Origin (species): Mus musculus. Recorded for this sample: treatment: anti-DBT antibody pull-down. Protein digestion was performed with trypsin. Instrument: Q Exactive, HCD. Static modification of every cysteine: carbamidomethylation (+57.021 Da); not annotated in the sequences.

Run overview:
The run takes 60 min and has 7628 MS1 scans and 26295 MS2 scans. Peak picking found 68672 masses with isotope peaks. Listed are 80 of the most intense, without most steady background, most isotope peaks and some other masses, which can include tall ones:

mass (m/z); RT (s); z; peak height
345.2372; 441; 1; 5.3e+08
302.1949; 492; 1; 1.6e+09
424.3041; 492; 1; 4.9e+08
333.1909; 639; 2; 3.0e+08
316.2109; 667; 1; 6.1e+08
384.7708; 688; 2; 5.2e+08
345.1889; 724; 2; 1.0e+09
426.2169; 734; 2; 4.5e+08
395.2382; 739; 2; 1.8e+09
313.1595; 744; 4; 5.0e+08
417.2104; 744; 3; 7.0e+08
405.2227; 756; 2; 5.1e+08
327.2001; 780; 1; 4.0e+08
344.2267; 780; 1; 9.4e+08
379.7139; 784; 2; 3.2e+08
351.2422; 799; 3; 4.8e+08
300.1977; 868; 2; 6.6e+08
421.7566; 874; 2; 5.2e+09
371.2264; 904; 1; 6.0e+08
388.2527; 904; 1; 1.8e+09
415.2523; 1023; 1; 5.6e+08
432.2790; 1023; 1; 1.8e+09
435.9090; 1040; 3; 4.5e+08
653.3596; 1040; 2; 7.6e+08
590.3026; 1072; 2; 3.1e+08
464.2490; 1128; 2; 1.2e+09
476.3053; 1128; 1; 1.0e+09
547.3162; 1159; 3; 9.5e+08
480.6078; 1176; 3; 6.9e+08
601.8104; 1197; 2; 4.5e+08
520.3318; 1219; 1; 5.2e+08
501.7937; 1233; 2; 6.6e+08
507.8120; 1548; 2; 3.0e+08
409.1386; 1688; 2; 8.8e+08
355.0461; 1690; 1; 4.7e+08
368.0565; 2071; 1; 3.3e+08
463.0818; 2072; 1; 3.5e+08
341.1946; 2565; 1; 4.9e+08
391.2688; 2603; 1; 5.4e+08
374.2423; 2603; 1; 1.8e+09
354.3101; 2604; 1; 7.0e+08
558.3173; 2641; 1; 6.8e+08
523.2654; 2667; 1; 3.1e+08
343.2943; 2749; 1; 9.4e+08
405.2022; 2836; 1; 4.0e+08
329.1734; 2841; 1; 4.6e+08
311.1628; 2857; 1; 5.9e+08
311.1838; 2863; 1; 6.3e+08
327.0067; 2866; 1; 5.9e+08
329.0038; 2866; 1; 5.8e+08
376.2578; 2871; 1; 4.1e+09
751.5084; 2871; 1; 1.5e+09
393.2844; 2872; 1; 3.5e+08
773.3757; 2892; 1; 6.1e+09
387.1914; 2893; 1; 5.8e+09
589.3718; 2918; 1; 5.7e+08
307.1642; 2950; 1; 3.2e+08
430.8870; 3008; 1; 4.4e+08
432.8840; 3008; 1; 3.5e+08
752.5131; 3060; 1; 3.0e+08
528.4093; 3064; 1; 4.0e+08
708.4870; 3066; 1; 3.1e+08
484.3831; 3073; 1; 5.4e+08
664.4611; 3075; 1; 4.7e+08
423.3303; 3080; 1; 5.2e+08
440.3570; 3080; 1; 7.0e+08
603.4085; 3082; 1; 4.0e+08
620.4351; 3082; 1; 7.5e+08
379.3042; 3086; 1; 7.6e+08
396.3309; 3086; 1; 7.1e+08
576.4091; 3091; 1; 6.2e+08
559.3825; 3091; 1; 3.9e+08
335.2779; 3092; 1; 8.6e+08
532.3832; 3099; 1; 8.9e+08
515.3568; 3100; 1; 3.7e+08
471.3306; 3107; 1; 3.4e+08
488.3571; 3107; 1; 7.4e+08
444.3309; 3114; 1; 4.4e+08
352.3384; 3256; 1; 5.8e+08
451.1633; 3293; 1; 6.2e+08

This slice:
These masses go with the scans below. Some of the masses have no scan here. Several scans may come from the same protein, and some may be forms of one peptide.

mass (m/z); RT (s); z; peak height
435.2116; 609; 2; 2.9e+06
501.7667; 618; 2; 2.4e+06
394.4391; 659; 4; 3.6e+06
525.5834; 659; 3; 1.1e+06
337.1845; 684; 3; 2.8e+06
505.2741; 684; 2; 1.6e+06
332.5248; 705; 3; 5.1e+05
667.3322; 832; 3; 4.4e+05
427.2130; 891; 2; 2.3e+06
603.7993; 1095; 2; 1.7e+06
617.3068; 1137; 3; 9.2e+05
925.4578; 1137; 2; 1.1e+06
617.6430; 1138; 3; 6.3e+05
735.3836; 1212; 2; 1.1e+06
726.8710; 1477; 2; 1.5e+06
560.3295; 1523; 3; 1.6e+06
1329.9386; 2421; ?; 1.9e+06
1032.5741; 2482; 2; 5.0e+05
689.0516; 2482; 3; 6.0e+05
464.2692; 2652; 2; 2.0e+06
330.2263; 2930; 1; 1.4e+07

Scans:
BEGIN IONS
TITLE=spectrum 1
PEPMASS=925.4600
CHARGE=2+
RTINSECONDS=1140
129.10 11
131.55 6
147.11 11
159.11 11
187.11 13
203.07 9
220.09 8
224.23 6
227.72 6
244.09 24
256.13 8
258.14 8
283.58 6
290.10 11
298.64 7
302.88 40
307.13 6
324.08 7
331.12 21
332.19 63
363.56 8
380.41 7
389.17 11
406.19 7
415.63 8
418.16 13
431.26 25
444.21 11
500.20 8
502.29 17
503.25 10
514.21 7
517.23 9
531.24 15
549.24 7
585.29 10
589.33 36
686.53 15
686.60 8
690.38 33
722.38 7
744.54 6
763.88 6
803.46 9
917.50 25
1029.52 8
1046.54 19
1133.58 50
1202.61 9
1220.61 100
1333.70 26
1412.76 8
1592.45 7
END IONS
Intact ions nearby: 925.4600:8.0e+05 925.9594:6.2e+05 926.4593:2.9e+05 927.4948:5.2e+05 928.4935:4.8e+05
Fragment assignments: y1 (147.11); y3 (332.19); y4 (431.26); y5 (502.29); y6 (589.33); y7 (690.38); y8 (803.46); y9 (917.50); y10 (1046.54); y11 (1133.58); y12 (1220.61); y13 (1333.70); b2 (187.11); b4 (389.17); b5 (517.23); y1-H2O (129.10); y2-NH3 (258.14); y10-NH3 (1029.52); y12-H2O (1202.61); y14-H2O(2+) (722.38); b3-H2O (256.13); b5-NH3 (500.20); a2 (159.11); internal SD (203.07); internal DQ (244.09); internal SSD (290.10); internal SDQ (331.12); internal SSDQ (418.16); internal SDQL (444.21)
Putative IDs:
  VSSDQLSSENLTSAVGQK - high

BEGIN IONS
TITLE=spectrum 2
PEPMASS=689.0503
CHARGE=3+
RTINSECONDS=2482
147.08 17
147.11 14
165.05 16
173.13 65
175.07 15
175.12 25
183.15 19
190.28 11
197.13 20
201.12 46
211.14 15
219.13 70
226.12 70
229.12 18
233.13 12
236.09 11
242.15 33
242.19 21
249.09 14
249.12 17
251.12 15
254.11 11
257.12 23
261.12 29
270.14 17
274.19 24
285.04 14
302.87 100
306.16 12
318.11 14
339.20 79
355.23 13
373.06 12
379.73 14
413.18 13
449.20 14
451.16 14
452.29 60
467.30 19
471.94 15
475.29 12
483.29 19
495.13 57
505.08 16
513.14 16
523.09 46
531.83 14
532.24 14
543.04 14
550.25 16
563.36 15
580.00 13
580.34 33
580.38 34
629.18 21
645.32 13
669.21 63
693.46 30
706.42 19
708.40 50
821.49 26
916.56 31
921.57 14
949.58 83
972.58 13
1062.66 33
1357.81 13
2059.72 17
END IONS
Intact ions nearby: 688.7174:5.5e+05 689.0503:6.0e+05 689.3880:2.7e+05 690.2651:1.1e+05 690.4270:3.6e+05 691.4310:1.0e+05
Fragment assignments: y2 (219.13); y3 (306.16); b2 (242.19); b4 (467.30); b5 (580.38); b6 (693.46); b8 (949.58); b8(2+) (475.29); b9 (1062.66); b9(2+) (531.83); y2-H2O (201.12); b5-NH3 (563.36); internal IPQ (339.20); internal QIL (355.23); internal STM(ox)L (449.20); internal IPQI (452.29); internal QILQ (483.29); internal PQILQ (580.34); internal PQILQQ (708.40)
Putative IDs:
  KIPQILQQIFTSTM(ox)LSSI picked at isotope +1 - fairly high

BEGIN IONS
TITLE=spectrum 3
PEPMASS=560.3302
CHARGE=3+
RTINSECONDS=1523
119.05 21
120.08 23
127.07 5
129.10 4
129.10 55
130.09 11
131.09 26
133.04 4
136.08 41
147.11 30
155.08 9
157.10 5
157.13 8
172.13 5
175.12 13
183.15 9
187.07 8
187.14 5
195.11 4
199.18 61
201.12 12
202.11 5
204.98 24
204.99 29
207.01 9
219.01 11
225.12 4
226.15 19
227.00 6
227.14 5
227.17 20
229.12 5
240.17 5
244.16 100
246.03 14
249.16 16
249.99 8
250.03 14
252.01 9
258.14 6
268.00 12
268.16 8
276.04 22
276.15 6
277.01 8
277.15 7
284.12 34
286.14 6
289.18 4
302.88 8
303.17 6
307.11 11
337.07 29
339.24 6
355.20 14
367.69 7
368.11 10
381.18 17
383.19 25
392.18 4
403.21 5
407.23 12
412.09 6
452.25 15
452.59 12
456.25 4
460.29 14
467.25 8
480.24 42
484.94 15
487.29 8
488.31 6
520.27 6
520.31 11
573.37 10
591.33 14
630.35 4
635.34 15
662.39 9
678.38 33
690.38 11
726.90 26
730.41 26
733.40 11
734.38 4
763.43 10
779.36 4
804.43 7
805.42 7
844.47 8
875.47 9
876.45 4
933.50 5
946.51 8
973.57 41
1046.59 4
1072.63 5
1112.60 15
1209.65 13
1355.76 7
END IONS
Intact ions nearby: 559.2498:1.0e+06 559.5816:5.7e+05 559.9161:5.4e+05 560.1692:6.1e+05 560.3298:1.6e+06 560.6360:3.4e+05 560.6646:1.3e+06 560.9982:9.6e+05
Fragment assignments: y1 (147.11); y2 (244.16); y3 (407.23); y4 (520.31); y5 (635.34); y6 (763.43); y8 (973.57); y8(2+) (487.29); y9 (1072.63); y12 (1355.76); y12(2+) (678.38); y12(3+) (452.59); y13(2+) (726.90); y13(3+) (484.94); b2 (227.17); y1-H2O (129.10); y1-NH3 (130.09); y2-H2O (226.15); y2-NH3 (227.14); b5-H2O (460.29); a2 (199.18); internal PGE (284.12); internal GEV (286.14); internal PLK (339.24); internal PPGE (381.18); internal PGEV (383.19); internal DLY (392.18); internal PPGEV (480.24); internal KDLY (520.27); internal PLKDLY (730.41); immonium Y (136.08)
Putative IDs:
  ILPPGEVPLKDLYPK - high

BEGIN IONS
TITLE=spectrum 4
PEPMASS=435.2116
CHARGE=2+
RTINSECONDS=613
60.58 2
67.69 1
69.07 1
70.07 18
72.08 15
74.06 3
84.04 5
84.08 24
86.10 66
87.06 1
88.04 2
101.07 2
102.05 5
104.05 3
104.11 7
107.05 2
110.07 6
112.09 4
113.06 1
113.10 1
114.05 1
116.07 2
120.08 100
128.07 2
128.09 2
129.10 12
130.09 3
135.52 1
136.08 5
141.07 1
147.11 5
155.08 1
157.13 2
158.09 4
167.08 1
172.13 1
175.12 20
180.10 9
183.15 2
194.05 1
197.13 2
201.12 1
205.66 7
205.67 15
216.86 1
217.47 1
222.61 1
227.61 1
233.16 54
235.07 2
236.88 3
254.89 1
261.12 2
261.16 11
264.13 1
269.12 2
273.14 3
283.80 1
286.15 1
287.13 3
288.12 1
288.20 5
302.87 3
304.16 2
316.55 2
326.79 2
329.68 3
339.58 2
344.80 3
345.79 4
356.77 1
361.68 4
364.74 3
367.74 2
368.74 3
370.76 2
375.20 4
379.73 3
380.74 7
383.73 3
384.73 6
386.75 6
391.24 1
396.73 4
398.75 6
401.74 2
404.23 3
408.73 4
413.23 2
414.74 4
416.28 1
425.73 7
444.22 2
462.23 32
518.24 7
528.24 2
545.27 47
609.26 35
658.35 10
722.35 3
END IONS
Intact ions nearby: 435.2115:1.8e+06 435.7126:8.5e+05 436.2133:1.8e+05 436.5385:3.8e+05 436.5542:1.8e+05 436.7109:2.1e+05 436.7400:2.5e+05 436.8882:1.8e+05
Fragment assignments: y1 (175.12); y2 (304.16); y3 (375.20); y4 (462.23); y5 (609.26); y6 (722.35); y6(2+) (361.68); b2 (261.16); y1-NH3 (158.09); y2-H2O (286.15); y2-NH3 (287.13); y4-H2O (444.22); y4-H2O(2+) (222.61); y5-CH4SO (545.27); y6-CH4SO (658.35); y6-CH4SO(2+) (329.68); a2 (233.16); internal M(ox)S (235.07); internal LM(ox) (261.12); internal SAE (288.12); immonium E-H2O (84.04); immonium L/I (86.10); immonium E (102.05); immonium M (104.05); immonium R-NH3 (112.09); immonium F (120.08)
Putative IDs:
  FLM(ox)SAER - high

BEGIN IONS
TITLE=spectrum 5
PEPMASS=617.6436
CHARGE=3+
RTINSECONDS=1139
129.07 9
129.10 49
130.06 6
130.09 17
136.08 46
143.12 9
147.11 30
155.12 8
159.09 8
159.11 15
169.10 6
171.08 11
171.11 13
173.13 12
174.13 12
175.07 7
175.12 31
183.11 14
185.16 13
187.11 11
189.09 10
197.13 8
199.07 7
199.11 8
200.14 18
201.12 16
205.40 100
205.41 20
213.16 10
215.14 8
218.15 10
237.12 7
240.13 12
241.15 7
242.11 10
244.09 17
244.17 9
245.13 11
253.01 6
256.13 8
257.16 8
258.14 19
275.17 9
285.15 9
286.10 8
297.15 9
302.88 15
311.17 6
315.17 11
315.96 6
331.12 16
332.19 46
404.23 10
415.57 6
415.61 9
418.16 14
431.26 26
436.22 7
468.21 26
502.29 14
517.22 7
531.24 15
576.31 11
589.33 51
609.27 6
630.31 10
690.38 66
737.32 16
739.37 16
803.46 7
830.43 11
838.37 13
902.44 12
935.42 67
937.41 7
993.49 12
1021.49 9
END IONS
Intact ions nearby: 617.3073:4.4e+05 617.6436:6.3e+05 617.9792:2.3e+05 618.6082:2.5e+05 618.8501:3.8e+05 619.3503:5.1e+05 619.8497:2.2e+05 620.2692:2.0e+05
Fragment assignments: y1 (147.11); y2 (275.17); y3 (332.19); y4 (431.26); y5 (502.29); y6 (589.33); y7 (690.38); y8 (803.46); b2 (187.11); b5 (517.22); b6 (630.31); y1-H2O (129.10); y1-NH3 (130.09); y2-H2O (257.16); y2-NH3 (258.14); y3-NH3 (315.17); b2-H2O (169.10); b3-H2O (256.13); a2 (159.11); internal VGQ (285.15); internal SDQ (331.12); internal SSDQ (418.16)
Putative IDs:
  VSSDQLSSENLTSAVGQK picked at isotope +1 - high

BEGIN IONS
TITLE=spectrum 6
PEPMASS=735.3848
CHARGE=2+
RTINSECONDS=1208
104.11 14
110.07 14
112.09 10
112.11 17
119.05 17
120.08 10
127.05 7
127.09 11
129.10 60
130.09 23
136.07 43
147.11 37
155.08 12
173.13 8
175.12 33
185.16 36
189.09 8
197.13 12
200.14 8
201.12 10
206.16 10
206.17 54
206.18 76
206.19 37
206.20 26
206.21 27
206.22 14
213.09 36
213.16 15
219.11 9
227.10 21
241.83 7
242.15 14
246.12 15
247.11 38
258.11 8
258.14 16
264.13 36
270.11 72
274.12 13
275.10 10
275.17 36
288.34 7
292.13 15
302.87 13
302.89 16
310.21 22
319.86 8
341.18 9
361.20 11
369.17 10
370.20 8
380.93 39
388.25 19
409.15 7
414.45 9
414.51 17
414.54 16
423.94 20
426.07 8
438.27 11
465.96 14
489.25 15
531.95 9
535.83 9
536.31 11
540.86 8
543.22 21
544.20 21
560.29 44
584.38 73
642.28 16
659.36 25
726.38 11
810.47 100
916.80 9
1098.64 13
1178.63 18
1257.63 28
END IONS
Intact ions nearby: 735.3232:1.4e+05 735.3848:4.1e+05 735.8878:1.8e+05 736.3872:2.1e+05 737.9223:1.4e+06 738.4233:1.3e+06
Fragment assignments: y1 (147.11); y2 (275.17); y3 (388.25); y5 (584.38); y7 (810.47); y11 (1178.63); b2 (292.13); y1-H2O (129.10); y1-NH3 (130.09); y2-NH3 (258.14); b2-H2O (274.12); b2-NH3 (275.10); b5-H2O (543.22); b5-NH3 (544.20); b6-H2O (642.28); a2 (264.13); precursor-H2O(2+) (726.38); internal GPD (270.11); internal PVL (310.21); internal GPDV (369.17); internal PVLQ (438.27); internal PEPVL (536.31); immonium Y (136.07)
Putative IDs:
  QYGPDVPEPVLQK - high

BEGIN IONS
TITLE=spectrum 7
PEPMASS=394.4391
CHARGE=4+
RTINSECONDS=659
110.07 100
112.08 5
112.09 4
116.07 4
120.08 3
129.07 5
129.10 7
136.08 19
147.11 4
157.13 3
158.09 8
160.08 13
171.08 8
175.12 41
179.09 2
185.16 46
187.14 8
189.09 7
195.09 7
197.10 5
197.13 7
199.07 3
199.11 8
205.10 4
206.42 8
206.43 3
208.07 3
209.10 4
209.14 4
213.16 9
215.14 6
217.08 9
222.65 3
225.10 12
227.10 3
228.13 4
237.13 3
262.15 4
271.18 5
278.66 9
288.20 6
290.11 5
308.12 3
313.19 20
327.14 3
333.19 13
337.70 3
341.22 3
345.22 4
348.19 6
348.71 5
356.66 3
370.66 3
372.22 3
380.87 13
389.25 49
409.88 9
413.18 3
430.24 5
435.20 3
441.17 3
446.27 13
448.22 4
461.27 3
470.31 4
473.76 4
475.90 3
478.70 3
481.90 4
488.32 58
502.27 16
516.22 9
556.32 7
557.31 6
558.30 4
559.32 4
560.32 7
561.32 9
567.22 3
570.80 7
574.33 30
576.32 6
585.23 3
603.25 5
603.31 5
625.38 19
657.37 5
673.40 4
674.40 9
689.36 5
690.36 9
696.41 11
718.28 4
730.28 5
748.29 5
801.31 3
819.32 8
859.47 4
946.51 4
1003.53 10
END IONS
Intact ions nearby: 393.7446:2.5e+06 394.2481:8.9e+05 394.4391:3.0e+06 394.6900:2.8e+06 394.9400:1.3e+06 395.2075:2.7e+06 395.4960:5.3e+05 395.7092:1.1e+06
Fragment assignments: y1 (175.12); y2 (288.20); y3 (389.25); y4 (488.32); y5 (625.38); y5(2+) (313.19); y6 (696.41); y6(2+) (348.71); y7 (859.47); y7(2+) (430.24); y8 (946.51); y8(2+) (473.76); y9 (1003.53); y9(2+) (502.27); y10(2+) (570.80); y10(3+) (380.87); y11(3+) (409.88); y12(3+) (448.22); y13(3+) (481.90); y1-NH3 (158.09); y2-NH3 (271.18); y3-NH3 (372.22); y4-H2O (470.31); a2 (205.10); internal TI-CO (187.14); internal TD-CO (189.09); internal HG (195.09); internal SH-CO (197.10); internal TI-H2O (197.13); internal TD-H2O (199.07); internal AH (209.10); internal HV-CO (209.14); internal TI (215.14); internal TD (217.08); internal SH (225.10); internal HV (237.13); internal GSY-H2O (290.11); internal GSY (308.12); internal TDSH (441.17); immonium H (110.07); immonium R-NH3 (112.09); immonium Y (136.08)
Putative IDs:
  MTDSHGSYAHVTIR - high
Looks chimeric with: LVQIASR, 2+, precursor 393.74. Ions: b2 (213.16); y2 (262.15); y3 (333.19); b3 (341.22); y4 (446.27); y5 (574.33); y6 (673.40)

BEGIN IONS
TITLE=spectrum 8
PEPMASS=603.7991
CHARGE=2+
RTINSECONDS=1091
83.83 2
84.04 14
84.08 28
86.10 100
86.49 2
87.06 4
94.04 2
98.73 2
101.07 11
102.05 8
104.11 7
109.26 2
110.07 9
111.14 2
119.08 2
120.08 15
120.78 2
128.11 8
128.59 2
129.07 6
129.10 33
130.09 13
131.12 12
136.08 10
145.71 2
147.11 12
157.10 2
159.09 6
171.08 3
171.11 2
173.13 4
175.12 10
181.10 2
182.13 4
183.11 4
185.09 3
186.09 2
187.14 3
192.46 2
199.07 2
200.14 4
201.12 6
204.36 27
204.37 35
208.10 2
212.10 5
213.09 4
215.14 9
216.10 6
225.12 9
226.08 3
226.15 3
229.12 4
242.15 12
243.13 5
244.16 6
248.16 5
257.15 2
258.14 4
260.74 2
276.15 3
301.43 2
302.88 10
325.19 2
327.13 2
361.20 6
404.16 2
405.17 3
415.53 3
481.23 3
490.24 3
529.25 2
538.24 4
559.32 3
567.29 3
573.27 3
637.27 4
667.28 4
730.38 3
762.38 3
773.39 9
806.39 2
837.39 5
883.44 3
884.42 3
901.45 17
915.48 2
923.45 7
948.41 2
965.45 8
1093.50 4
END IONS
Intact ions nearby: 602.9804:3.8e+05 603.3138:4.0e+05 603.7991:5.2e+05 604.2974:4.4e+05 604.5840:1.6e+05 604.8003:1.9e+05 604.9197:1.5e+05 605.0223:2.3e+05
Fragment assignments: y1 (175.12); y2 (361.20); y3 (490.24); y4 (637.27); y6 (837.39); y7 (965.45); y8 (1093.50); b2 (242.15); y4-CH4SO (573.27); y6-CH4SO (773.39); y7-CH4SO (901.45); b2-NH3 (225.12); immonium E-H2O (84.04); immonium L/I (86.10); immonium Q (101.07); immonium E (102.05); immonium W (159.09)
Putative IDs:
  LQQSLM(ox)EWR - high

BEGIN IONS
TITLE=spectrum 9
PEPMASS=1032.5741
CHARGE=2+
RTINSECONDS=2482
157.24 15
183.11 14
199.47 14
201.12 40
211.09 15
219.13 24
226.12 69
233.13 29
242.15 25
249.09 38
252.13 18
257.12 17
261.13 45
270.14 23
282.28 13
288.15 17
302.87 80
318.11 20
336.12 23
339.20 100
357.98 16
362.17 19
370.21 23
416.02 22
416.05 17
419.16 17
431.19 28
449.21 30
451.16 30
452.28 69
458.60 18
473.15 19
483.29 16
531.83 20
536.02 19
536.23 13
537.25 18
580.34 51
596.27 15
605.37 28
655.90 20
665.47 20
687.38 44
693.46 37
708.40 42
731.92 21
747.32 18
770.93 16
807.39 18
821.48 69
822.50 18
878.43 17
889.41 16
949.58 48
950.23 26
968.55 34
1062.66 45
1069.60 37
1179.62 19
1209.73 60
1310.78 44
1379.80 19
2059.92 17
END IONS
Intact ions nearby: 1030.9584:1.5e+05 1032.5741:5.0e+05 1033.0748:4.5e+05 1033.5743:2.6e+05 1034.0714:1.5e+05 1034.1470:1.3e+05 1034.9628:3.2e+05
Fragment assignments: y2 (219.13); b6 (693.46); b8 (949.58); b9 (1062.66); b9(2+) (531.83); b10 (1209.73); b10(2+) (605.37); b11 (1310.78); b11(2+) (655.90); y2-H2O (201.12); y3-H2O (288.15); y11-CH4SO (1179.62); b12-H2O (1379.80); a6 (665.47); internal STM(ox)-H2O (318.11); internal STM(ox) (336.12); internal IPQ (339.20); internal TM(ox)L (362.17); internal LQQ (370.21); internal STM(ox)L (449.21); internal IPQI (452.28); internal QILQ (483.29); internal PQILQ (580.34); internal PQILQQ (708.40)
Putative IDs:
  KIPQILQQIFTSTM(ox)LSSI - fairly high

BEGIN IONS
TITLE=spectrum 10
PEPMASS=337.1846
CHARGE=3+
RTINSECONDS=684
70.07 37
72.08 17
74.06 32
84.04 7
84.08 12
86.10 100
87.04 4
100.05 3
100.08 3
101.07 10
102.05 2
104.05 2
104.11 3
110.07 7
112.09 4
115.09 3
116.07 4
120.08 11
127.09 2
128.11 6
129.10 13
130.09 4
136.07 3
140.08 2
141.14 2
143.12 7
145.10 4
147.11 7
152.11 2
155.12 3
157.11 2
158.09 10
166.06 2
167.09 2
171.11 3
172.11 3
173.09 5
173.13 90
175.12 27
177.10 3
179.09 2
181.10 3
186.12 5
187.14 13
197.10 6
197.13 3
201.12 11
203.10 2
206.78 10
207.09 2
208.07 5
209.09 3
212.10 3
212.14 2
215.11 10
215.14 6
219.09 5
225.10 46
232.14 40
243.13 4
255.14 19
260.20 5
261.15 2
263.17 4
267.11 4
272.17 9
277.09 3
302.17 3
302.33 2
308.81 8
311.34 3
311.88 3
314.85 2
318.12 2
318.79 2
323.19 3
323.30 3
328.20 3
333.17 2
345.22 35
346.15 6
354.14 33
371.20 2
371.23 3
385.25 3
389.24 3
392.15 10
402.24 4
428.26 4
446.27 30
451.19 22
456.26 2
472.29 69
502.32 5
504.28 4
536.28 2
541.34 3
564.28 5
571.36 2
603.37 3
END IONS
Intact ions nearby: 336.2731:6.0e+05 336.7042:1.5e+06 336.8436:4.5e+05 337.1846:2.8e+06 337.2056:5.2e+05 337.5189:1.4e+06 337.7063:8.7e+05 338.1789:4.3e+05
Fragment assignments: y1 (175.12); y2 (232.14); y3 (345.22); y4 (446.27); b2 (225.10); b3 (354.14); b4 (451.19); b5 (564.28); b6(2+) (333.17); y1-H2O (157.11); y1-NH3 (158.09); y2-NH3 (215.11); y3-NH3 (328.20); y4-H2O (428.26); y5-H2O (541.34); b2-H2O (207.09); a2 (197.10); a5 (536.28); internal LG-CO (143.12); internal LG (171.11); internal LT-CO (187.14); internal LT-H2O (197.13); internal LT (215.14); internal HE (267.11); immonium P (70.07); immonium T (74.06); immonium E-H2O (84.04); immonium L/I (86.10); immonium E (102.05); immonium H (110.07); immonium R-NH3 (112.09)
Putative IDs:
  SHEPLTLGR - high

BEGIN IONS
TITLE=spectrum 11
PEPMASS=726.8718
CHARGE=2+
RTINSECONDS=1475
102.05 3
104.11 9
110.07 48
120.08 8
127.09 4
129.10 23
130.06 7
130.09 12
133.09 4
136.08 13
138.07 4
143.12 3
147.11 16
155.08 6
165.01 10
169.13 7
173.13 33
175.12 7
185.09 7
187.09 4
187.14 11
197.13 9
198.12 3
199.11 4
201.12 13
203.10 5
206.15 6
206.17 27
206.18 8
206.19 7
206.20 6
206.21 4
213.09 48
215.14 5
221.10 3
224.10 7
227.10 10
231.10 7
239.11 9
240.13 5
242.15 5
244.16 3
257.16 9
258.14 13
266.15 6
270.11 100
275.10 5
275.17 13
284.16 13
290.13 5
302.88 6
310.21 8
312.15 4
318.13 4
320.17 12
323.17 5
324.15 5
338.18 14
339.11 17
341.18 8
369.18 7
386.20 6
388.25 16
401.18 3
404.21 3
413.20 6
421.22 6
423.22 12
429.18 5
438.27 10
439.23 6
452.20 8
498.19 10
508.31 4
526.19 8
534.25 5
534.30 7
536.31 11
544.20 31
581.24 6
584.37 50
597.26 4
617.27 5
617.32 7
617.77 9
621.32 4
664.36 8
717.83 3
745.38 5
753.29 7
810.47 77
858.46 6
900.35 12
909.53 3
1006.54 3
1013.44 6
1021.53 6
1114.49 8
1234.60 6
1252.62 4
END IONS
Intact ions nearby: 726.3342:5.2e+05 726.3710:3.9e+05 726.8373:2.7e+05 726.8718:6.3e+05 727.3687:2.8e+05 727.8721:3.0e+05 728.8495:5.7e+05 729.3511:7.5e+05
Relative to scan 6, the neutral mass is about 17.03 Da lighter. Recurring here: that scan's y1, y2, y3, y5 and y7. Shifted by that mass: scan 6's b2 to 275.10.
Fragment assignments: y1 (147.11); y2 (275.17); y3 (388.25); y5 (584.37); y7 (810.47); y8 (909.53); b2 (275.10); b4 (429.18); b5 (544.20); y1-H2O (129.10); y1-NH3 (130.09); y2-H2O (257.16); y2-NH3 (258.14); b5-H2O (526.19); a4 (401.18); internal GPD (270.11); internal PVL (310.21); internal PDV (312.15); internal PEP (324.15); internal GPDV (369.18); internal VPEP (423.22); internal PVLQ (438.27); internal PEPVL (536.31); internal PEPVLQ (664.36); immonium E (102.05); immonium Y (136.08)
Putative IDs:
  (pyro)-QYGPDVPEPVLQK - high

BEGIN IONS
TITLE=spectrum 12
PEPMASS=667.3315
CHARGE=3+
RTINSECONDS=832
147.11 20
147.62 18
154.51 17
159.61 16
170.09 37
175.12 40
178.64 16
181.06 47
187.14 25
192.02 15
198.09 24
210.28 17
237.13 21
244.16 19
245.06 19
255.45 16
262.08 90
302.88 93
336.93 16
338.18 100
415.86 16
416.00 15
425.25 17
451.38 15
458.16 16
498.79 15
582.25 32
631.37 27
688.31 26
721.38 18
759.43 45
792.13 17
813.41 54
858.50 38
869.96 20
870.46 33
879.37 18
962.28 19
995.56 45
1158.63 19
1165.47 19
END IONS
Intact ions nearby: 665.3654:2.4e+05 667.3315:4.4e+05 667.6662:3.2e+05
Fragment assignments: y1 (175.12); y5 (631.37); y6 (759.43); y7 (858.50); y8 (995.56); y14(2+) (813.41); y15(2+) (869.96); b2 (262.08); b2-CH4SO (198.09); b2-NH3 (245.06); y15(2+) M+1 (870.46)
Putative IDs:
  NM(ox)IGQDSDKHVQITIER - fairly high

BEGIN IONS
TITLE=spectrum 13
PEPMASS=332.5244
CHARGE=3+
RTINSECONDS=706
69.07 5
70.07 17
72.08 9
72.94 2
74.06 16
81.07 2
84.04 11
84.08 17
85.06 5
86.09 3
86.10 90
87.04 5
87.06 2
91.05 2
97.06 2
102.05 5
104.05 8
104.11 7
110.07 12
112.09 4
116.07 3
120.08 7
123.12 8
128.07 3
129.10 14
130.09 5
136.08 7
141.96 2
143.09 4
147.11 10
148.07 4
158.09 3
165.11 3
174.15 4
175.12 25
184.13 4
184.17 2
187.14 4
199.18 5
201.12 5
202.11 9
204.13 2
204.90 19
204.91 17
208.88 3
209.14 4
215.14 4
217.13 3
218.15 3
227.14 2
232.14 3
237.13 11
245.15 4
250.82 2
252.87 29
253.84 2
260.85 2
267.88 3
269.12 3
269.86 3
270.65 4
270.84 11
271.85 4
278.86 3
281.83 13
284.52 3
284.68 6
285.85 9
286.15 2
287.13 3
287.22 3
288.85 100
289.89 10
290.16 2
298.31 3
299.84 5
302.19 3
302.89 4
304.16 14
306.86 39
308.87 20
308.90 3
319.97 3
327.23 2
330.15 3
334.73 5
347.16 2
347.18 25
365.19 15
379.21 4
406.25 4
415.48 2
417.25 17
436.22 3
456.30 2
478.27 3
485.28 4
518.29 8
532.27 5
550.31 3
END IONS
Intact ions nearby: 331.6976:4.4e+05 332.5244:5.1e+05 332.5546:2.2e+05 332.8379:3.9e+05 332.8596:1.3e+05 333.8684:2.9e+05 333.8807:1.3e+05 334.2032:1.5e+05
Fragment assignments: y1 (175.12); y2 (304.16); y3 (417.25); y4 (518.29); b2 (237.13); b3 (365.19); b4 (478.27); b5(2+) (290.16); y1-NH3 (158.09); y2-H2O (286.15); y2-NH3 (287.13); b3-H2O (347.18); a2 (209.14); immonium V (72.08); immonium T (74.06); immonium E-H2O (84.04); immonium L/I (86.10); immonium E (102.05); immonium H (110.07); immonium R-NH3 (112.09)
Putative IDs:
  HVQITIER - high

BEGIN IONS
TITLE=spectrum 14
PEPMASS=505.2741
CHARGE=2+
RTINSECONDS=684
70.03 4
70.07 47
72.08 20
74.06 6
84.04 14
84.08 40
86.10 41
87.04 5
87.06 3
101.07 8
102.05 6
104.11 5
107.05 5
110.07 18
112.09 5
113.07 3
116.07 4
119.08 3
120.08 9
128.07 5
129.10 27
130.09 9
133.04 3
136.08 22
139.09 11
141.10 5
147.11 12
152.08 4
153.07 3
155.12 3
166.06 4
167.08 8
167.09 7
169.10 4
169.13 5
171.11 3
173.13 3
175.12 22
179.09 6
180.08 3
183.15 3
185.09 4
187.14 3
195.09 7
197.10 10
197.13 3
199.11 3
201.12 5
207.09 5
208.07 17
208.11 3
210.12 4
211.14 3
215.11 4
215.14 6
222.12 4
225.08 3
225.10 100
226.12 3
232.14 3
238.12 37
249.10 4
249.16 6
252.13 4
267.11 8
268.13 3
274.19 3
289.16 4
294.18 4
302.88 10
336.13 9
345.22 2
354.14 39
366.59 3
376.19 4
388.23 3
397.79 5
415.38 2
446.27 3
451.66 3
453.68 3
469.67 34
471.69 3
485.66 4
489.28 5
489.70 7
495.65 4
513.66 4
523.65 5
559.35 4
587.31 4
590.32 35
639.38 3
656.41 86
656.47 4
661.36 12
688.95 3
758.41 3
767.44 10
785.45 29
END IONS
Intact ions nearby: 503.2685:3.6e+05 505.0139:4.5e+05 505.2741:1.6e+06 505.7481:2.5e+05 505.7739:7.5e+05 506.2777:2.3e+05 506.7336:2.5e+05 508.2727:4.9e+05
The same neutral mass as scan 10, at another charge and at about the same time. Recurring here: that scan's b2, b3, y1, y2, y3 and y4.
Fragment assignments: y1 (175.12); y2 (232.14); y3 (345.22); y4 (446.27); y5 (559.35); y6 (656.41); y7 (785.45); b2 (225.10); b3 (354.14); y2-NH3 (215.11); y6-NH3 (639.38); y7-H2O (767.44); b2-H2O (207.09); b3-H2O (336.13); a2 (197.10); internal LG (171.11); internal PL-CO (183.15); internal LT-CO (187.14); internal LT-H2O (197.13); internal PL (211.14); internal LT (215.14); internal HE-H2O (249.10); internal HE (267.11); immonium P (70.07); immonium T (74.06); immonium E-H2O (84.04); immonium L/I (86.10); immonium E (102.05); immonium H (110.07); immonium R-NH3 (112.09)
Putative IDs:
  SHEPLTLGR - high

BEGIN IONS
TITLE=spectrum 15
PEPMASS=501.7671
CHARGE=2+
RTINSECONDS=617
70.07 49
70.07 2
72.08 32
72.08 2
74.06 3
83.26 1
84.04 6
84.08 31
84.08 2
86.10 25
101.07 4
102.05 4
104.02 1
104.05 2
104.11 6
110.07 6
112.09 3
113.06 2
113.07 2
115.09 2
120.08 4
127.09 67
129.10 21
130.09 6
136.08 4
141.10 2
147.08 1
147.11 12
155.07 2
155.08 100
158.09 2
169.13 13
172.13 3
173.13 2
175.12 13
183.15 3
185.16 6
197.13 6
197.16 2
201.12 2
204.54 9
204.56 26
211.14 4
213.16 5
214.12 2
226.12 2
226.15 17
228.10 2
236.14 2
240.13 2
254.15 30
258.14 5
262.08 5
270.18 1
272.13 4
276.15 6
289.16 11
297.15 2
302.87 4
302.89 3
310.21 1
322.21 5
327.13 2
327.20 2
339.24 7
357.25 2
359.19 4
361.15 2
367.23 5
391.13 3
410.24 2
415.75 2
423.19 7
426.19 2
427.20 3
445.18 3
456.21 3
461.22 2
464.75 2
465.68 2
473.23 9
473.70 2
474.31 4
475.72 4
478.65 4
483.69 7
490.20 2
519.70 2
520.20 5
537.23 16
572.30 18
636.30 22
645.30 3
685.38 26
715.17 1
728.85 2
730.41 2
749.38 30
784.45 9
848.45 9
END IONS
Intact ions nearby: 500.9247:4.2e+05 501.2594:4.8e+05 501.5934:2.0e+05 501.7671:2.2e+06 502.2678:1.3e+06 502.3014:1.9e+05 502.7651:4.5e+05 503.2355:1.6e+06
Fragment assignments: y1 (147.11); y2 (276.15); y3 (423.19); y4 (537.23); y5 (636.30); y6 (749.38); y7 (848.45); b2 (155.08); b3 (254.15); b4 (367.23); y1-H2O (129.10); y1-NH3 (130.09); y2-H2O (258.14); y3-CH4SO (359.19); y4-CH4SO (473.23); y4-NH3 (520.20); y5-CH4SO (572.30); y6-CH4SO (685.38); y7-CH4SO (784.45); y8-NH3(2+) (464.75); b3-H2O (236.14); a2 (127.09); a3 (226.15); a4 (339.24); internal PV-CO (169.13); internal VL-CO (185.16); internal PV (197.13); internal VL (213.16); internal VN (214.12); internal NM(ox) (262.08); internal PVL (310.21); internal LVN (327.20); internal VNM(ox) (361.15); internal NM(ox)E (391.13); internal VNM(ox)E (490.20); immonium P (70.07); immonium V (72.08); immonium E-H2O (84.04); immonium K-NH3 (84.08); immonium L/I (86.10); immonium E (102.05); immonium M (104.05)
Putative IDs:
  GPVLVNM(ox)EK - high

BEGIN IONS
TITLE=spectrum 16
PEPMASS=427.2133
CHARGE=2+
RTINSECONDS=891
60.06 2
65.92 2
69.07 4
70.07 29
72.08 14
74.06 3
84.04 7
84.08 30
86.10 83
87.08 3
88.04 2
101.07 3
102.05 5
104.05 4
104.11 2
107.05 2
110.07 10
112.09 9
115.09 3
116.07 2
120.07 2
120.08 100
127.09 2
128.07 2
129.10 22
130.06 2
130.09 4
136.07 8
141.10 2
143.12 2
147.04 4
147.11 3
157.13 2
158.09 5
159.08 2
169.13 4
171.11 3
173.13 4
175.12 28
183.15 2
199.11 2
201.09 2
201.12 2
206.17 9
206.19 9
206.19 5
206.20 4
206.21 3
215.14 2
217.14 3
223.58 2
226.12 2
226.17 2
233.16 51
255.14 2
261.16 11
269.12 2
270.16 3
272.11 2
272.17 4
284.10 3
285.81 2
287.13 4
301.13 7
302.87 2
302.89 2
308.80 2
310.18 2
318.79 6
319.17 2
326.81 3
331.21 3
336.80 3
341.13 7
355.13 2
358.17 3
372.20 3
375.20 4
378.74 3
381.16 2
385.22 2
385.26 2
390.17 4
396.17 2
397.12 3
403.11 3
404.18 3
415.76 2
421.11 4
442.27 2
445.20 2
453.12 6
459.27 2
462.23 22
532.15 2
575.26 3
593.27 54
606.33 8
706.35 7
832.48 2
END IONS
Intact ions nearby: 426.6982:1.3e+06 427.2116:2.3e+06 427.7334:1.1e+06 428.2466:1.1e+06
Against scan 4, this peptide measures about 16.00 Da lighter. Shared peaks include that scan's b2, y1, y3 and y4. Shifted by that mass: that scan's y5 to 593.27, y6 to 706.35.
Fragment assignments: y1 (175.12); y3 (375.20); y4 (462.23); y5 (593.27); y6 (706.35); b2 (261.16); y1-NH3 (158.09); y2-NH3 (287.13); y3-NH3 (358.17); y4-NH3 (445.20); y5-H2O (575.26); a2 (233.16); internal SA (159.08); internal AE (201.09); immonium E-H2O (84.04); immonium L/I (86.10); immonium E (102.05); immonium M (104.05); immonium R-NH3 (112.09); immonium F (120.08)
Putative IDs:
  FLMSAER - high

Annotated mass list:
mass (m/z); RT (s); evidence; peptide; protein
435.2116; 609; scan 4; FLM(ox)SAER; Vwa8
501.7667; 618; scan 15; GPVLVNM(ox)EK; Vwa8
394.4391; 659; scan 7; MTDSHGSYAHVTIR; Vwa8
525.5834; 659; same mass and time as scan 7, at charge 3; MTDSHGSYAHVTIR; Vwa8
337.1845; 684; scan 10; SHEPLTLGR; a variant or close relative of Hspg2
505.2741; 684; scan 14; SHEPLTLGR; a variant or close relative of Hspg2
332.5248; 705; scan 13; HVQITIER; Vwa8
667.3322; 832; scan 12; NM(ox)IGQDSDKHVQITIER; Vwa8
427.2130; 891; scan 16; FLMSAER; Vwa8
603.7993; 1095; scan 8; LQQSLM(ox)EWR; Vwa8
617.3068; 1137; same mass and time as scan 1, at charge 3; VSSDQLSSENLTSAVGQK; Vwa8
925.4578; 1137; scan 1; VSSDQLSSENLTSAVGQK; Vwa8
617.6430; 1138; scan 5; VSSDQLSSENLTSAVGQK picked at isotope +1; Vwa8
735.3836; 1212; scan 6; QYGPDVPEPVLQK; Vwa8
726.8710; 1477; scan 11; (pyro)-QYGPDVPEPVLQK; Vwa8
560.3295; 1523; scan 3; ILPPGEVPLKDLYPK; Vwa8
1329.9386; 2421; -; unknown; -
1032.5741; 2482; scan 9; KIPQILQQIFTSTM(ox)LSSI; Vwa8
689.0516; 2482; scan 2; KIPQILQQIFTSTM(ox)LSSI picked at isotope +1; Vwa8
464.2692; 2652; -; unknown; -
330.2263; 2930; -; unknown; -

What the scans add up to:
- Scans 1, 2, 3, 4, 5, 6, 7, 8, 9, 11, 12, 13, 15 and 16: 10 peptides of von Willebrand factor A domain-containing protein 8 (Vwa8, Q8CC88). These scans cover residues 204-210, 381-394, 941-953, 1075-1083, 1334-1351, 1427-1441, 1517-1542 and 1888-1905 of its 1905 residues.